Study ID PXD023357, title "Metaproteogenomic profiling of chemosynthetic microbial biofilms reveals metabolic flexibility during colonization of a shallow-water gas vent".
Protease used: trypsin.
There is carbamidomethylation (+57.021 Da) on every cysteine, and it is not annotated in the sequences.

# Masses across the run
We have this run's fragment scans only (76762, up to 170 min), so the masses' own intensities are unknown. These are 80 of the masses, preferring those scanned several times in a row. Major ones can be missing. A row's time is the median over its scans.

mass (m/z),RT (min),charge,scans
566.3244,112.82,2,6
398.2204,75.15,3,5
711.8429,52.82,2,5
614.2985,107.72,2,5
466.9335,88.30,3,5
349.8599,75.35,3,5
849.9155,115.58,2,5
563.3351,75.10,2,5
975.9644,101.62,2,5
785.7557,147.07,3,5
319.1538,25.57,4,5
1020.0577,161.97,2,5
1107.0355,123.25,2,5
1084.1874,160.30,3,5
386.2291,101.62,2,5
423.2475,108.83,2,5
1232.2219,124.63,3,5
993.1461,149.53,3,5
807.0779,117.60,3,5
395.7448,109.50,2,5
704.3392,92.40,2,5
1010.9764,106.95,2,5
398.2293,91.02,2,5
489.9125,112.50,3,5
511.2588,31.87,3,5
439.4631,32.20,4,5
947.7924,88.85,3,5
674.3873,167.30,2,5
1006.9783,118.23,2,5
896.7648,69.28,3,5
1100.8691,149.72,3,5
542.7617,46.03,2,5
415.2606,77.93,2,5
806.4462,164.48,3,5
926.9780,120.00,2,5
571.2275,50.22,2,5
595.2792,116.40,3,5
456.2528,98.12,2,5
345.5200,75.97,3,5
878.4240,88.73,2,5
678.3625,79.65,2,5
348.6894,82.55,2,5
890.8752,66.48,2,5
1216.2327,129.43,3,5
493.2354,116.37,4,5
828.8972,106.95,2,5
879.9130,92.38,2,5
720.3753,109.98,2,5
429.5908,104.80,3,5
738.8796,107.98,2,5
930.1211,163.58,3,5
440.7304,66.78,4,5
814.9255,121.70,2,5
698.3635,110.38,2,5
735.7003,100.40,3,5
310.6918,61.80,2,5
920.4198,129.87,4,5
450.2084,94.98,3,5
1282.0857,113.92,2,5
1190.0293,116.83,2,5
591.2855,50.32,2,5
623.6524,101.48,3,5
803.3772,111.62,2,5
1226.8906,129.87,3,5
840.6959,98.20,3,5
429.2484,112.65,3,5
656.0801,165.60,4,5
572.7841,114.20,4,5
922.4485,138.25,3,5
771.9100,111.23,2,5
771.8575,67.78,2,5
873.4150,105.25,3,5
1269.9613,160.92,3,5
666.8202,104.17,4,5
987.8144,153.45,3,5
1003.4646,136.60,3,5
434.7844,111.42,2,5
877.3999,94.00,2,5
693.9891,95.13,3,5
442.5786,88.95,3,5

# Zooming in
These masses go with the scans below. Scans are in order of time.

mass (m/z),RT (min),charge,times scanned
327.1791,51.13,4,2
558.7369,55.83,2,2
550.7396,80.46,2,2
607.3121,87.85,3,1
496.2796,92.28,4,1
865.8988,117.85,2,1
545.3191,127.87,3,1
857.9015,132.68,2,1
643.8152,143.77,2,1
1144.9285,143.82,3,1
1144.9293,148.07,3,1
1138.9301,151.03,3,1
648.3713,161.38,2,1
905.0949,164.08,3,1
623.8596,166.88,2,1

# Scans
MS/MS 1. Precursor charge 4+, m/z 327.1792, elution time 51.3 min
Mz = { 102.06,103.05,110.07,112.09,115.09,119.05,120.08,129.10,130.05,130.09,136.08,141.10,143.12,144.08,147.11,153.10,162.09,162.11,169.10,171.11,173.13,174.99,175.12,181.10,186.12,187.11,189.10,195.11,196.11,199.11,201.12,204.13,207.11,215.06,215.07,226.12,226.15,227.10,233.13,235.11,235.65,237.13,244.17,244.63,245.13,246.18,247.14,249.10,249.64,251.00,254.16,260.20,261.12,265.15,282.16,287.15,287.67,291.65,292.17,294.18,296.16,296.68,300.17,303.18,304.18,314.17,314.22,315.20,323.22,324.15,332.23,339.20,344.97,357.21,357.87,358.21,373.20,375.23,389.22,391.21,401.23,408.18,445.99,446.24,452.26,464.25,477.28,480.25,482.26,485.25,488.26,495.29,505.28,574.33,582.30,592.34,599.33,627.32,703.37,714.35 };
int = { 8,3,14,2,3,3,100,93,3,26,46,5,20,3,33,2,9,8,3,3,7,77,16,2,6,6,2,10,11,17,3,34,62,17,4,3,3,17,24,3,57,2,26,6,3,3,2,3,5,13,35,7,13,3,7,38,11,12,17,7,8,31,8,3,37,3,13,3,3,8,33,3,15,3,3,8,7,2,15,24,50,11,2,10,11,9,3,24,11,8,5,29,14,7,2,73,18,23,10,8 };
Peaks accounted for: none
Shortlist: no reliable match

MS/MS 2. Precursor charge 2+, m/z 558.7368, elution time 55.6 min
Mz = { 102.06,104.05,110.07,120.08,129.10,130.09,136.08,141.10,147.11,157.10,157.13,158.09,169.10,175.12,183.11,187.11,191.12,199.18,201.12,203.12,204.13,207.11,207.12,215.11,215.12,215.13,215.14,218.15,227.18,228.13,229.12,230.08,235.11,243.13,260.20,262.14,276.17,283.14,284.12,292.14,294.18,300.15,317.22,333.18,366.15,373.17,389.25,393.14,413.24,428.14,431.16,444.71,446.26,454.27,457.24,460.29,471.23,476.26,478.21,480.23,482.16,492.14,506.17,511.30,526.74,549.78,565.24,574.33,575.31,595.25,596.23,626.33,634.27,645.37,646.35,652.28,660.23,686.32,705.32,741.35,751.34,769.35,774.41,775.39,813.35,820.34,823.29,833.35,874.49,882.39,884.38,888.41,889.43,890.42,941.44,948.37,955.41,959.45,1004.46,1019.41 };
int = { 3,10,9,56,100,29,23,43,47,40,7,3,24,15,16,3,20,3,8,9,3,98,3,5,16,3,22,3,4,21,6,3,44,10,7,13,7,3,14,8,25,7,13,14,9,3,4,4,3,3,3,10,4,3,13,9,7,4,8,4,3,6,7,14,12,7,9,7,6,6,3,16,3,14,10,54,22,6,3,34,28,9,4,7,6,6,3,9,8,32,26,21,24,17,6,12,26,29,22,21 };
Peaks accounted for: {"147.11": "y1", "294.18": "y2", "457.24": "y3", "686.32": "y5", "833.35": "y6", "948.37": "y7", "1019.41": "y8", "169.10": "b2", "284.12": "b3", "431.16": "b4", "660.23": "b6", "823.29": "b7", "129.10": "y1-H2O", "130.09": "y1-NH3", "276.17": "y2-H2O", "769.35": "y6-CH4SO", "884.38": "y7-CH4SO", "955.41": "y8-CH4SO", "596.23": "b6-CH4SO", "141.10": "a2", "526.74": "precursor-CH4SO^2+", "393.14": "int. NDY", "492.14": "int. DM[+15.9949]ND", "104.05": "immonium M", "120.08": "immonium F", "136.08": "immonium Y"}
Shortlist:
- PADM[+15.9949]NDYFK (prob. 0.99)

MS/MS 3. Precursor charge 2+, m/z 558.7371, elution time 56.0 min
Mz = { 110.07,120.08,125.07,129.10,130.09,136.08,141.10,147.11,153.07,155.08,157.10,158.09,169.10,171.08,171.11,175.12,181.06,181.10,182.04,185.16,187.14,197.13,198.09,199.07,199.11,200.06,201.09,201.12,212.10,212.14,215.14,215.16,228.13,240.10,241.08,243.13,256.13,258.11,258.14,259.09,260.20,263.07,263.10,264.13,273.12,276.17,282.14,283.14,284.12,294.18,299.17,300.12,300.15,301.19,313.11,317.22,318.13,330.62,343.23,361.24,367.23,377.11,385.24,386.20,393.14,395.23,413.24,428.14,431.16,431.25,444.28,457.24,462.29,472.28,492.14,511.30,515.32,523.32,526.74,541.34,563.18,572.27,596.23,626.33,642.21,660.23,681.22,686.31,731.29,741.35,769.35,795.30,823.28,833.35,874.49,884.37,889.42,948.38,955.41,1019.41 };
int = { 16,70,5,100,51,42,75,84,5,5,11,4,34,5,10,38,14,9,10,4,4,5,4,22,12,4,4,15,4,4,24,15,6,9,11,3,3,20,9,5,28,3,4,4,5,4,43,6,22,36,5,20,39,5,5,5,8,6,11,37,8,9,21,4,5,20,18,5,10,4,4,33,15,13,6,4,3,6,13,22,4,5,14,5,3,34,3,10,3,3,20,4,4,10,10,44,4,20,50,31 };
Same precursor as scan 2 and at about the same time. Recurring here: scan 2's b7, y1, y2, y3, y5, y6, y7 and y8.
Peaks accounted for: {"147.11": "y1", "294.18": "y2", "457.24": "y3", "572.27": "y4", "686.31": "y5", "833.35": "y6", "948.38": "y7", "1019.41": "y8", "169.10": "b2", "284.12": "b3", "431.16": "b4", "660.23": "b6", "823.28": "b7", "129.10": "y1-H2O", "130.09": "y1-NH3", "276.17": "y2-H2O", "769.35": "y6-CH4SO", "884.37": "y7-CH4SO", "955.41": "y8-CH4SO", "596.23": "b6-CH4SO", "642.21": "b6-H2O", "141.10": "a2", "256.13": "a3", "795.30": "a7", "526.74": "precursor-CH4SO^2+", "377.11": "int. DM[+15.9949]N", "393.14": "int. NDY", "492.14": "int. DM[+15.9949]ND", "120.08": "immonium F", "136.08": "immonium Y"}
Shortlist:
- PADM[+15.9949]NDYFK (prob. 0.99)

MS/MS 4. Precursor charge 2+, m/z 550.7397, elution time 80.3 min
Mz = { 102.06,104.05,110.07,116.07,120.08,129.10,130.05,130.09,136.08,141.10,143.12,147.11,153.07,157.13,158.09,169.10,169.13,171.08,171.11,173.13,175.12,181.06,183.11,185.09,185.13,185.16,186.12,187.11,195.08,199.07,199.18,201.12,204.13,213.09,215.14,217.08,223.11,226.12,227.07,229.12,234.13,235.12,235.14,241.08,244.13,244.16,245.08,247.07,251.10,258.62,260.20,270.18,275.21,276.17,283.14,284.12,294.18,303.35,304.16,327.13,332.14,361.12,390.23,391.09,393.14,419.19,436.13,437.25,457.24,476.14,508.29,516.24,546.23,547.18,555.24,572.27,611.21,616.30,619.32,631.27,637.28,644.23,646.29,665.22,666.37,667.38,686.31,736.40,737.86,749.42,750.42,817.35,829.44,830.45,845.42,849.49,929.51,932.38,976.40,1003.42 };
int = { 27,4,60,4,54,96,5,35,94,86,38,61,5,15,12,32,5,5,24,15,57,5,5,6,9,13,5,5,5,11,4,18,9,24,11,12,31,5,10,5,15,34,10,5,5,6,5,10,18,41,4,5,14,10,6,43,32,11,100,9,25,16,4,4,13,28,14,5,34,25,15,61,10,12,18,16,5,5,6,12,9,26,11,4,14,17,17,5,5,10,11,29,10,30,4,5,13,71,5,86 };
Compared with scan 2, this peptide measures about 15.99 Da lighter. Shared peaks include scan 2's b2, b3, y1, y2, y3 and y5. Moved by the same mass: scan 2's b6 to 644.23, y6 to 817.35, y7 to 932.38, y8 to 1003.42.
Peaks accounted for: {"147.11": "y1", "294.18": "y2", "457.24": "y3", "572.27": "y4", "686.31": "y5", "817.35": "y6", "932.38": "y7", "1003.42": "y8", "169.10": "b2", "284.12": "b3", "644.23": "b6", "129.10": "y1-H2O", "130.09": "y1-NH3", "276.17": "y2-H2O", "141.10": "a2", "361.12": "int. DMN", "393.14": "int. NDY", "476.14": "int. DMND", "104.05": "immonium M", "120.08": "immonium F", "136.08": "immonium Y"}
Shortlist:
- PADMNDYFK (prob. 0.99)

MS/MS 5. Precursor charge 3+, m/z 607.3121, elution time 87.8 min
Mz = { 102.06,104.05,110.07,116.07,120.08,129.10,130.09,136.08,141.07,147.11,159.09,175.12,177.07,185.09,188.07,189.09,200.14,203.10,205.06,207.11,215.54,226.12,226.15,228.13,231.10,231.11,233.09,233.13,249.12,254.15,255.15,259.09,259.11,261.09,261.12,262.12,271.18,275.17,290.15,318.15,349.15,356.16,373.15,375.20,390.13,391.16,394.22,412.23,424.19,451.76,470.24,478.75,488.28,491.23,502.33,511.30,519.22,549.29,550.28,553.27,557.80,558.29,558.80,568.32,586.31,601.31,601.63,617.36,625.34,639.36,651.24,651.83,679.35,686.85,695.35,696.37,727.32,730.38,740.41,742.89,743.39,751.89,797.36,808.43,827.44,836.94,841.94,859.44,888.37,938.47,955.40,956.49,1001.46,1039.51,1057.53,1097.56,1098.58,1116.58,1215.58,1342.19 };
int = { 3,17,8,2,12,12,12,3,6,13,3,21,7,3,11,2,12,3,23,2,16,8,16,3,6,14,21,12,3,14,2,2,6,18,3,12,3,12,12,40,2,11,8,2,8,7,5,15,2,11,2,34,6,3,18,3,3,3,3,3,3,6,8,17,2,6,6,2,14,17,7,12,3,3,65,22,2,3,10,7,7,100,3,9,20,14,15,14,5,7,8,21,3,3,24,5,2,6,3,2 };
Peaks accounted for: {"175.12": "y1", "502.33": "y4", "617.36": "y5", "451.76": "y7^2+", "557.80": "y9^2+", "601.31": "y10^2+", "651.83": "y11^2+", "695.35": "y12^2+", "751.89": "y13^2+", "808.43": "y14^2+", "836.94": "y15^2+", "205.06": "b2", "318.15": "b3", "271.18": "y2-NH3", "1097.56": "y9-NH3", "549.29": "y9-NH3^2+", "742.89": "y13-H2O^2+", "743.39": "y13-NH3^2+", "141.07": "b2-CH4SO", "254.15": "b3-CH4SO", "177.07": "a2", "290.15": "a3", "601.63": "precursor-NH3^3+", "102.06": "immonium E", "104.05": "immonium M"}
Shortlist:
- M[+15.9949]GIISTSPDREDTIIR (prob. 0.99)

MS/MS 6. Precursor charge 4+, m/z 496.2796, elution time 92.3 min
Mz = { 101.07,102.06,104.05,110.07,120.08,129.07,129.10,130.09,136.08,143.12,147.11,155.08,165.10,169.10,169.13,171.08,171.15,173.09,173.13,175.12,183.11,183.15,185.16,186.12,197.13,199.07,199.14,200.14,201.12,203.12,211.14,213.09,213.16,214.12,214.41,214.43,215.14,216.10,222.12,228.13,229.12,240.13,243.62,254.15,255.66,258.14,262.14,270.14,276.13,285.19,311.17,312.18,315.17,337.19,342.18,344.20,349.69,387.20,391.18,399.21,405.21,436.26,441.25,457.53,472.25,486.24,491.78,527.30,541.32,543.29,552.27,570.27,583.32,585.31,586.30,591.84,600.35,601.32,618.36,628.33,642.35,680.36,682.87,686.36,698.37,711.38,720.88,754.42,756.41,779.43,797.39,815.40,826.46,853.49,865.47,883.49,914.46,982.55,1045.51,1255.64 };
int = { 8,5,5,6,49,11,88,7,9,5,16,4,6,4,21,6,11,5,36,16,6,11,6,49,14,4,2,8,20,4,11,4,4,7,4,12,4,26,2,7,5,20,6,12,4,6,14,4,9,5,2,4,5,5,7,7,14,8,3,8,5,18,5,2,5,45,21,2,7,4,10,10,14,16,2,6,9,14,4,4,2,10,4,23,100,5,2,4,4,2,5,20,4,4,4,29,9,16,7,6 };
Peaks accounted for: {"147.11": "y1", "262.14": "y2", "391.18": "y3", "601.32": "y5", "698.37": "y6", "349.69": "y6^2+", "826.46": "y7", "883.49": "y8", "982.55": "y9", "491.78": "y9^2+", "541.32": "y10^2+", "591.84": "y11^2+", "618.36": "y17^3+", "258.14": "b2", "129.10": "y1-H2O", "130.09": "y1-NH3", "680.36": "y6-H2O", "756.41": "y14-NH3^2+", "240.13": "b2-H2O", "337.19": "b3-H2O", "169.10": "b3-H2O^2+", "436.26": "b4-H2O", "583.32": "b5-H2O", "711.38": "b6-H2O", "102.06": "a1", "285.19": "int. VGK", "344.20": "int. PVF", "472.25": "int. PVFQ", "543.29": "int. PVFQA", "552.27": "int. PPLED", "101.07": "immonium Q", "120.08": "immonium F"}
Shortlist:
- EKPVFQATVVGKPPLEDK (prob. 0.99)

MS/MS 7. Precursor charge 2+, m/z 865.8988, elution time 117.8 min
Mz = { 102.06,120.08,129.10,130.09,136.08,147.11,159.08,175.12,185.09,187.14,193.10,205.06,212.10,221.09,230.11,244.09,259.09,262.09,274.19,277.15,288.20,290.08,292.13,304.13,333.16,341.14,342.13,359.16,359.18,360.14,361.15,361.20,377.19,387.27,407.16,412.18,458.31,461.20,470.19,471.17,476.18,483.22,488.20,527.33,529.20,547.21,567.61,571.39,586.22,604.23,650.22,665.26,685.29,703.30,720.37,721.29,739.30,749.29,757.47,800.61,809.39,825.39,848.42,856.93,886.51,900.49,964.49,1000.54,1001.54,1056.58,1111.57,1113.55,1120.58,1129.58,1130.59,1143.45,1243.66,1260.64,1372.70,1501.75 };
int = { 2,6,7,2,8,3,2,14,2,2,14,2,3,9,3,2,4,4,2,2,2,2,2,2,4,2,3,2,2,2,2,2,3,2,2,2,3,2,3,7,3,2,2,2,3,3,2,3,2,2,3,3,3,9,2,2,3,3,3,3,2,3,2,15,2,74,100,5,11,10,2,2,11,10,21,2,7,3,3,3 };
Peaks accounted for: {"175.12": "y1", "274.19": "y2", "387.27": "y3", "720.37": "y6", "964.49": "y8", "1120.58": "y10", "221.09": "b2", "292.13": "b3", "407.16": "b4", "527.33": "y5-CH4SO", "900.49": "y8-CH4SO", "1056.58": "y10-CH4SO", "1260.64": "y12-CH4SO", "547.21": "b6-CH4SO", "604.23": "b7-CH4SO", "650.22": "b7-H2O", "703.30": "b8-CH4SO", "749.29": "b8-H2O", "193.10": "a2", "244.09": "int. ADG", "262.09": "int. GM[+15.9949]G", "361.15": "int. GM[+15.9949]GV", "102.06": "immonium E", "120.08": "immonium F", "136.08": "immonium Y"}
Shortlist:
- GYADGM[+15.9949]GVPFEM[+15.9949]GIVR (prob. 0.99)
Another precursor seems to contribute: QTEEIEDENALAVIR, 2+, precursor 865.43. Ions: b2 230.11, y2 288.20, b3 359.16, y4 458.31, b4 488.20, y5 571.39, y9 1000.54, y10 1129.58

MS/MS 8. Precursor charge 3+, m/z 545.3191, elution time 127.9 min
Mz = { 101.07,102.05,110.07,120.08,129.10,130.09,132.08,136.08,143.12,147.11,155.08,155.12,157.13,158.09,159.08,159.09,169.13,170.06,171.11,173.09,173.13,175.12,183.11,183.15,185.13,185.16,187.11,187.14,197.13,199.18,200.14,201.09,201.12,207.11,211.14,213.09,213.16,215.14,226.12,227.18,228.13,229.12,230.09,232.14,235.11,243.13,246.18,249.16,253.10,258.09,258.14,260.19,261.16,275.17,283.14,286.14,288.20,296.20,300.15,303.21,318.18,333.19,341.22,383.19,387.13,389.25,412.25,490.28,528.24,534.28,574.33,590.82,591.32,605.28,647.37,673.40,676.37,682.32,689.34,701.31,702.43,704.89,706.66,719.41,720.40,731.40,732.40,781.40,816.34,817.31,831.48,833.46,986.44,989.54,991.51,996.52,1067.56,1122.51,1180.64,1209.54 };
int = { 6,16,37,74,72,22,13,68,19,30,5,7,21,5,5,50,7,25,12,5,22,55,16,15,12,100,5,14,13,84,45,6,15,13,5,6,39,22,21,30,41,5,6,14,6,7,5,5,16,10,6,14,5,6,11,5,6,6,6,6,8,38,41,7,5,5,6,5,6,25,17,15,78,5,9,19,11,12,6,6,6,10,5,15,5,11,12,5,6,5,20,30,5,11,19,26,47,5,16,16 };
Peaks accounted for: {"175.12": "y1", "591.32": "y5", "719.41": "y6", "833.46": "y7", "996.52": "y8", "1067.56": "y9", "534.28": "y9^2+", "1180.64": "y10", "590.82": "y10^2+", "647.37": "y11^2+", "227.18": "b2", "341.22": "b3", "158.09": "y1-NH3", "199.18": "a2", "412.25": "int. NLIA", "120.08": "immonium F", "136.08": "immonium Y"}
Shortlist:
- LLNLIAYNKPTAFR (prob. 0.99)

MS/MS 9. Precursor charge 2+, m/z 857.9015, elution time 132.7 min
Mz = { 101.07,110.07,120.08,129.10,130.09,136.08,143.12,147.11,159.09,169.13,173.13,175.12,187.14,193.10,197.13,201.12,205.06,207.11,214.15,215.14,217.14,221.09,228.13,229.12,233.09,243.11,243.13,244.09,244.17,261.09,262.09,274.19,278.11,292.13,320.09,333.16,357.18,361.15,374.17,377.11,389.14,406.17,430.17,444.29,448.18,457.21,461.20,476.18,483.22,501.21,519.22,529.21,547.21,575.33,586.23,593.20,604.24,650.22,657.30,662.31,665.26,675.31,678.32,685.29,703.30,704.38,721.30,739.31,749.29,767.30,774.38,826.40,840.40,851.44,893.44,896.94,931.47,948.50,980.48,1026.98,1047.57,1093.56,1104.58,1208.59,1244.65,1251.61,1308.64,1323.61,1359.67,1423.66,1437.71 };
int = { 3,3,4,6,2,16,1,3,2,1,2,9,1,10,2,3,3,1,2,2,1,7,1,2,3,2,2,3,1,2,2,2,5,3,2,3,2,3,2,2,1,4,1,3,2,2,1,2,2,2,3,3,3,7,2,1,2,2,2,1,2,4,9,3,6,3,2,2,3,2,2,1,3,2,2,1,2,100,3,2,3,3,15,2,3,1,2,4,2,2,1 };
Relative to scan 7, the neutral mass is about 15.99 Da lighter. The peaks in common include that scan's b2, b3, y1 and y2. Moved by the same mass: scan 7's y6 to 704.38, y8 to 948.50, y10 to 1104.58.
Peaks accounted for: {"175.12": "y1", "274.19": "y2", "444.29": "y4", "575.33": "y5", "704.38": "y6", "851.44": "y7", "948.50": "y8", "1047.57": "y9", "1104.58": "y10", "1251.61": "y11", "1308.64": "y12", "1423.66": "y13", "221.09": "b2", "292.13": "b3", "767.30": "b8", "931.47": "y8-NH3", "1359.67": "y13-CH4SO", "389.14": "b4-H2O", "547.21": "b6-CH4SO", "593.20": "b6-H2O", "604.24": "b7-CH4SO", "650.22": "b7-H2O", "703.30": "b8-CH4SO", "749.29": "b8-H2O", "193.10": "a2", "739.31": "a8", "169.13": "int. VP-CO", "197.13": "int. VP", "205.06": "int. GM[+15.9949]", "244.09": "int. ADG", "262.09": "int. GM[+15.9949]G", "320.09": "int. DGM[+15.9949]", "361.15": "int. GM[+15.9949]GV", "374.17": "int. PFE", "377.11": "int. DGM[+15.9949]G", "120.08": "immonium F", "136.08": "immonium Y"}
Shortlist:
- GYADGM[+15.9949]GVPFEMGIVR (prob. 0.99)

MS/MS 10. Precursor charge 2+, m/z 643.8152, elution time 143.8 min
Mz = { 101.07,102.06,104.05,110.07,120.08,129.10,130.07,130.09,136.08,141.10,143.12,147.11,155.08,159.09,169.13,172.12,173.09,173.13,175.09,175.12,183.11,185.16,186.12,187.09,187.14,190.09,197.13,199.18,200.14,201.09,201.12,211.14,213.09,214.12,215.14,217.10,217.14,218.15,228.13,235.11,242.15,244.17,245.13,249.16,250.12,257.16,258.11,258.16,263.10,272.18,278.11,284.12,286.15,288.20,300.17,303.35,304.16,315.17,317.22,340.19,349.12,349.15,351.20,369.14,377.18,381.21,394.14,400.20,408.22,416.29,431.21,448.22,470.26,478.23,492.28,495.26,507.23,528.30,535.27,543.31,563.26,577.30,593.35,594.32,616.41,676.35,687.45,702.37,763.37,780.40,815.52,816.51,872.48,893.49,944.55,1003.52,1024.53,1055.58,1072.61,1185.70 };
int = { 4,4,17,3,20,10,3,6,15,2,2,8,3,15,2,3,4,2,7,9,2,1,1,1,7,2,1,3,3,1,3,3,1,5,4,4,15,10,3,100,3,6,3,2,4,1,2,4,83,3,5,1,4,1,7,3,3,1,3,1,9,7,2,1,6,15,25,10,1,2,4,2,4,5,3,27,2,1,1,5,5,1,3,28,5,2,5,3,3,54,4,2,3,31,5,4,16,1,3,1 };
Peaks accounted for: {"147.11": "y1", "218.15": "y2", "381.21": "y3", "495.26": "y4", "594.32": "y5", "780.40": "y6", "893.49": "y7", "1024.53": "y8", "263.10": "b2", "394.14": "b3", "507.23": "b4", "129.10": "y1-H2O", "130.09": "y1-NH3", "200.14": "y2-H2O", "201.12": "y2-NH3", "478.23": "y4-NH3", "577.30": "y5-NH3", "763.37": "y6-NH3", "235.11": "a2", "186.12": "int. VN-CO", "214.12": "int. VN", "217.14": "int. ML-CO", "245.13": "int. ML", "250.12": "int. NY-CO", "258.16": "int. WV-CO", "272.18": "int. LW-CO", "278.11": "int. NY", "286.15": "int. WV", "300.17": "int. LW", "349.15": "int. NYA", "377.18": "int. VNY", "400.20": "int. WVN", "431.21": "int. MLW", "448.22": "int. VNYA", "563.26": "int. WVNY", "104.05": "immonium M", "120.08": "immonium F", "136.08": "immonium Y", "159.09": "immonium W"}
Shortlist:
- DFMLWVNYAK (prob. 0.99)

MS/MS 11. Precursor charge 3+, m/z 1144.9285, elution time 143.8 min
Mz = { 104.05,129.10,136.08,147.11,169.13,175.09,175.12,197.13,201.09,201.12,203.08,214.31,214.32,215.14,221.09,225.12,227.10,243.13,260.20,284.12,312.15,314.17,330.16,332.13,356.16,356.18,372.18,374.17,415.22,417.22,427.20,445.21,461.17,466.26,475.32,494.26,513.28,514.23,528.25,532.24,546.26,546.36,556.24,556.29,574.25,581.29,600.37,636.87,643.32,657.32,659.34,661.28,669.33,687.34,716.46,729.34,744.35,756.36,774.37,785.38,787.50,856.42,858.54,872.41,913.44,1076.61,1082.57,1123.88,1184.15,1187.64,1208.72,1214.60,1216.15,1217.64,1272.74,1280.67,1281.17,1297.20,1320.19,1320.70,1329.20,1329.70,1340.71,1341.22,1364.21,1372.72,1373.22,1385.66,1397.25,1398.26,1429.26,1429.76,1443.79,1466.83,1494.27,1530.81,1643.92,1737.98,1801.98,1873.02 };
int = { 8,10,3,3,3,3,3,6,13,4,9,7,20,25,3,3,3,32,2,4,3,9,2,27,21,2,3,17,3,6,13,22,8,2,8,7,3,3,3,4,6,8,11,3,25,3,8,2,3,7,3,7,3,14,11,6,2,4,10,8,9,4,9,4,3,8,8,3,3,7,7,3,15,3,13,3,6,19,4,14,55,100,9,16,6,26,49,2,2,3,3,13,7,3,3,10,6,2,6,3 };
Peaks accounted for: {"147.11": "y1", "475.32": "y4", "546.36": "y5", "716.46": "y7", "787.50": "y8", "858.54": "y9", "1076.61": "y11", "1272.74": "y13", "636.87": "y13^2+", "1443.79": "y15", "1530.81": "y16", "1643.92": "y17", "1801.98": "y19", "1873.02": "y20", "1082.57": "y22^2+", "1187.64": "y24^2+", "1216.15": "y25^2+", "1280.67": "y26^2+", "1329.20": "y27^2+", "1372.72": "y28^2+", "1429.26": "y29^2+", "243.13": "b2", "374.17": "b3", "445.21": "b4", "574.25": "b5", "687.34": "b6", "774.37": "b7", "129.10": "y1-H2O", "1208.72": "y13-CH4SO", "1466.83": "y16-CH4SO", "1737.98": "y19-CH4SO", "1184.15": "y25-CH4SO^2+", "1297.20": "y27-CH4SO^2+", "1320.19": "y27-H2O^2+", "1340.71": "y28-CH4SO^2+", "1364.21": "y28-NH3^2+", "1397.25": "y29-CH4SO^2+", "225.12": "b2-H2O", "356.16": "b3-H2O", "427.20": "b4-H2O", "556.24": "b5-H2O", "669.33": "b6-H2O", "756.36": "b7-H2O", "215.14": "a2", "417.22": "a4", "546.26": "a5", "659.34": "a6", "169.13": "int. PV-CO", "175.09": "int. MA-CO", "197.13": "int. PV", "201.09": "int. AE", "201.12": "int. LS", "203.08": "int. MA", "227.10": "int. PE", "284.12": "int. PEG", "312.15": "int. ELS-H2O", "314.17": "int. AEL", "330.16": "int. ELS", "332.13": "int. MAE", "494.26": "int. PEGPI", "657.32": "int. PEGPIY", "104.05": "immonium M", "136.08": "immonium Y", "1281.17": "y26^2+ iso1", "1320.70": "y27-H2O^2+ iso1", "1329.70": "y27^2+ iso1", "1373.22": "y28^2+ iso1", "1429.76": "y29^2+ iso1"}
Shortlist:
- EIMAELSPEGPIYQAGTLSGNPVAM[+15.9949]AAGLASLKK selected as M+2 (prob. 0.99)

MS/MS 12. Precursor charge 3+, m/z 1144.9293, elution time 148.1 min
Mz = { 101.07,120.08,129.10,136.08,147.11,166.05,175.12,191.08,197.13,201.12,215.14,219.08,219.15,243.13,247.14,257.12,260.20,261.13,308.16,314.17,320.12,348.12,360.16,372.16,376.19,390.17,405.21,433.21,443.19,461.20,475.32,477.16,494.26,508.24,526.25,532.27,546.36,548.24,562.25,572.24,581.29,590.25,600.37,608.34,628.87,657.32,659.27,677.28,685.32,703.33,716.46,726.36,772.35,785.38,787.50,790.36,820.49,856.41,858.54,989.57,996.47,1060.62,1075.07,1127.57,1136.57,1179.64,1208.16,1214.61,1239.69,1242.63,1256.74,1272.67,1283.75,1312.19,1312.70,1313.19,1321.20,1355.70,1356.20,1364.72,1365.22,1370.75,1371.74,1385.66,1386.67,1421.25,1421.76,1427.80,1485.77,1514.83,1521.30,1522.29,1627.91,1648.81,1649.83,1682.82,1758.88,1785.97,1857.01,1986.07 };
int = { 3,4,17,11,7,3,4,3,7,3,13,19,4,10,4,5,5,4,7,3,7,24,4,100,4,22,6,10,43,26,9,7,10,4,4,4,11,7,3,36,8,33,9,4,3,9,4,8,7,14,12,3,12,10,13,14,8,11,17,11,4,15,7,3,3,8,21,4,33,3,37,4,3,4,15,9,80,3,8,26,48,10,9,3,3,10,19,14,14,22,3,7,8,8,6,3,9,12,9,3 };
Peaks accounted for: {"147.11": "y1", "475.32": "y4", "546.36": "y5", "716.46": "y7", "787.50": "y8", "858.54": "y9", "989.57": "y10", "1060.62": "y11", "1256.74": "y13", "628.87": "y13^2+", "1427.80": "y15", "1514.83": "y16", "1627.91": "y17", "1785.97": "y19", "1857.01": "y20", "1179.64": "y24^2+", "1208.16": "y25^2+", "1272.67": "y26^2+", "1321.20": "y27^2+", "1364.72": "y28^2+", "1421.25": "y29^2+", "1485.77": "y30^2+", "1521.30": "y31^2+", "243.13": "b2", "390.17": "b3", "461.20": "b4", "590.25": "b5", "703.33": "b6", "790.36": "b7", "129.10": "y1-H2O", "1239.69": "y13-NH3", "1312.19": "y27-H2O^2+", "1312.70": "y27-NH3^2+", "1355.70": "y28-H2O^2+", "1356.20": "y28-NH3^2+", "372.16": "b3-H2O", "443.19": "b4-H2O", "526.25": "b5-CH4SO", "572.24": "b5-H2O", "685.32": "b6-H2O", "726.36": "b7-CH4SO", "772.35": "b7-H2O", "215.14": "a2", "433.21": "a4", "562.25": "a5", "191.08": "int. M[+15.9949]A-CO", "197.13": "int. PV", "201.12": "int. LS", "219.08": "int. M[+15.9949]A", "257.12": "int. QAG", "261.13": "int. IM[+15.9949]", "314.17": "int. AEL", "348.12": "int. M[+15.9949]AE", "405.21": "int. IYQ", "494.26": "int. PEGPI", "657.32": "int. PEGPIY", "101.07": "immonium Q", "136.08": "immonium Y", "1365.22": "y28^2+ iso1", "1421.76": "y29^2+ iso1"}
Shortlist:
- EIM[+15.9949]AELSPEGPIYQAGTLSGNPVAMAAGLASLKK selected as M+2 (prob. 0.99)

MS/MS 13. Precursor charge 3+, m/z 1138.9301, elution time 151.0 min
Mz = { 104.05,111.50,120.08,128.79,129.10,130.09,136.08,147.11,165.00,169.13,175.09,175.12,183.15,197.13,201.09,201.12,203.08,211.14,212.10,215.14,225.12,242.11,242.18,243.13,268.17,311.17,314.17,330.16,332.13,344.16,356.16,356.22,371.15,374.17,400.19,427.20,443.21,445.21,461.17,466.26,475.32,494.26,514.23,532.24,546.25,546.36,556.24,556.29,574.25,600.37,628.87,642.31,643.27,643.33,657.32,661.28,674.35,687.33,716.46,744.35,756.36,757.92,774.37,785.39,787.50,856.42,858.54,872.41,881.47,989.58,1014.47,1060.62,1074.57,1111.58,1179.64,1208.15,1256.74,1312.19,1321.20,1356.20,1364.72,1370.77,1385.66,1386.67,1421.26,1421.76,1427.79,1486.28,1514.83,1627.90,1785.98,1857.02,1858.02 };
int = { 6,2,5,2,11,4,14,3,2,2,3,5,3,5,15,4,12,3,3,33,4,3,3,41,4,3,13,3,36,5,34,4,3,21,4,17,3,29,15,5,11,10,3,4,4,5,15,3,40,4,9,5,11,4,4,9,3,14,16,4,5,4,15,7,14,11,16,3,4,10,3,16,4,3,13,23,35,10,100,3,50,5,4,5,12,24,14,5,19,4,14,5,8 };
Peaks accounted for: {"147.11": "y1", "475.32": "y4", "546.36": "y5", "716.46": "y7", "787.50": "y8", "858.54": "y9", "989.58": "y10", "1060.62": "y11", "1256.74": "y13", "628.87": "y13^2+", "1370.77": "y14", "1427.79": "y15", "1514.83": "y16", "757.92": "y16^2+", "1627.90": "y17", "1785.98": "y19", "1857.02": "y20", "1074.57": "y22^2+", "1179.64": "y24^2+", "1208.15": "y25^2+", "1321.20": "y27^2+", "1364.72": "y28^2+", "1421.26": "y29^2+", "243.13": "b2", "374.17": "b3", "445.21": "b4", "574.25": "b5", "687.33": "b6", "774.37": "b7", "129.10": "y1-H2O", "130.09": "y1-NH3", "1312.19": "y27-H2O^2+", "1356.20": "y28-NH3^2+", "225.12": "b2-H2O", "356.16": "b3-H2O", "427.20": "b4-H2O", "556.24": "b5-H2O", "756.36": "b7-H2O", "215.14": "a2", "546.25": "a5", "169.13": "int. PV-CO", "175.09": "int. MA-CO", "183.15": "int. PI-CO", "197.13": "int. PV", "201.09": "int. AE", "201.12": "int. LS", "203.08": "int. MA", "211.14": "int. PI", "212.10": "int. NP", "242.18": "int. LK", "268.17": "int. GPI", "311.17": "int. NPV", "314.17": "int. AEL", "330.16": "int. ELS", "332.13": "int. MAE", "371.15": "int. SPEG", "494.26": "int. PEGPI", "657.32": "int. PEGPIY", "104.05": "immonium M", "136.08": "immonium Y", "1421.76": "y29^2+ iso1", "1858.02": "y20 iso1"}
Shortlist:
- EIMAELSPEGPIYQAGTLSGNPVAMAAGLASLKK (prob. 0.99)

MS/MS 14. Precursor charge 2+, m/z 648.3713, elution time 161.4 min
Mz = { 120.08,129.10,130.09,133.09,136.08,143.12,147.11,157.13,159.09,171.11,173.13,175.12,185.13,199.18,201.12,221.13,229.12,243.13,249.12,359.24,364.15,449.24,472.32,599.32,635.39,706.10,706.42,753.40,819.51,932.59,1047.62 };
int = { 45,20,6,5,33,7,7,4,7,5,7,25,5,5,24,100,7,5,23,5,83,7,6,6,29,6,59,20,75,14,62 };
Peaks accounted for: {"175.12": "y1", "359.24": "y3", "472.32": "y4", "635.39": "y5", "706.42": "y6", "819.51": "y7", "932.59": "y8", "1047.62": "y9", "249.12": "b2", "364.15": "b3", "221.13": "a2", "157.13": "int. LA-CO", "185.13": "int. LA", "201.12": "int. DI-CO", "229.12": "int. DI", "120.08": "immonium F", "136.08": "immonium Y"}
Shortlist:
- TFDILAYLALR (prob. 0.99)

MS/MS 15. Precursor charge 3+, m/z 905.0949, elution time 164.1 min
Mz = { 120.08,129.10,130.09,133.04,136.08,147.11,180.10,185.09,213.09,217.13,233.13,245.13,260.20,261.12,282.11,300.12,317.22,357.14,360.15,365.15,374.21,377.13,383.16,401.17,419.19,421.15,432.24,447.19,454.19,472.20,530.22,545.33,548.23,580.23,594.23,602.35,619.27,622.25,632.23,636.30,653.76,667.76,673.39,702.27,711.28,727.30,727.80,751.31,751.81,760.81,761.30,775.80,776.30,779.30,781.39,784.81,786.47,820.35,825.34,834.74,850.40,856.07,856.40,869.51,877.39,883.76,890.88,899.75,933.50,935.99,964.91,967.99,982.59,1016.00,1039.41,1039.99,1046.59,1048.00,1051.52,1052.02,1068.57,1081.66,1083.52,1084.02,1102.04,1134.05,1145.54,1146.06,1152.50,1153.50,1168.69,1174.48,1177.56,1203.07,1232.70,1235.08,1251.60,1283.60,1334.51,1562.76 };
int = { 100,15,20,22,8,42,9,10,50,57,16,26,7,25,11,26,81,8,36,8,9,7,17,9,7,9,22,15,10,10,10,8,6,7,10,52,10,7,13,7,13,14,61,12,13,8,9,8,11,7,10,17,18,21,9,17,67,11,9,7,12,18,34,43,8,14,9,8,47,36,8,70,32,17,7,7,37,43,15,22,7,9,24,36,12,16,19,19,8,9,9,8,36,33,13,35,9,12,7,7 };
Peaks accounted for: none
Shortlist: unassigned

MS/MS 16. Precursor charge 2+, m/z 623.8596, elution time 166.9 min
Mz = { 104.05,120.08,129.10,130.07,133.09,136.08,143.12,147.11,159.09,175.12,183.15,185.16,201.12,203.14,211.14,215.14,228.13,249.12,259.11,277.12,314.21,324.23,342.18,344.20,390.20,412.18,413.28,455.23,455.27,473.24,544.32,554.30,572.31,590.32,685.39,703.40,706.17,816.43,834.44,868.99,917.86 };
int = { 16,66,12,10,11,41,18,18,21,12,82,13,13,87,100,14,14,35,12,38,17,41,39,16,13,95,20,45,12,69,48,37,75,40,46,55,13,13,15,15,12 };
Peaks accounted for: {"203.14": "y2", "413.28": "y4", "544.32": "y5", "277.12": "b2", "390.20": "b3", "590.32": "b5", "703.40": "b6", "834.44": "b7", "259.11": "b2-H2O", "473.24": "b4-H2O", "572.31": "b5-H2O", "685.39": "b6-H2O", "816.43": "b7-H2O", "249.12": "a2", "183.15": "int. PI-CO", "201.12": "int. TV", "211.14": "int. PI", "215.14": "int. IT", "314.21": "int. ITV", "324.23": "int. PII", "342.18": "int. IMP", "455.27": "int. IMPI", "104.05": "immonium M", "120.08": "immonium F"}
Shortlist:
- EFITVIMPIIA (prob. 0.98)

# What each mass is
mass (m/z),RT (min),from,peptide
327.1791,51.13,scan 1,unknown
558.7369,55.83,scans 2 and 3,PADM[+15.9949]NDYFK
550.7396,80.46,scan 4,PADMNDYFK
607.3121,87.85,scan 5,M[+15.9949]GIISTSPDREDTIIR
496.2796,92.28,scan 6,EKPVFQATVVGKPPLEDK
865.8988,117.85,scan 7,GYADGM[+15.9949]GVPFEM[+15.9949]GIVR
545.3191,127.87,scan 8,LLNLIAYNKPTAFR
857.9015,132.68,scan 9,GYADGM[+15.9949]GVPFEMGIVR
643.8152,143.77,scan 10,DFMLWVNYAK
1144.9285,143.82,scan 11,EIMAELSPEGPIYQAGTLSGNPVAM[+15.9949]AAGLASLKK selected as M+2
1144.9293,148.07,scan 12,EIM[+15.9949]AELSPEGPIYQAGTLSGNPVAMAAGLASLKK selected as M+2
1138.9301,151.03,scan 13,EIMAELSPEGPIYQAGTLSGNPVAMAAGLASLKK
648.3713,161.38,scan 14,TFDILAYLALR
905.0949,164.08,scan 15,unknown
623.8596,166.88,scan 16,EFITVIMPIIA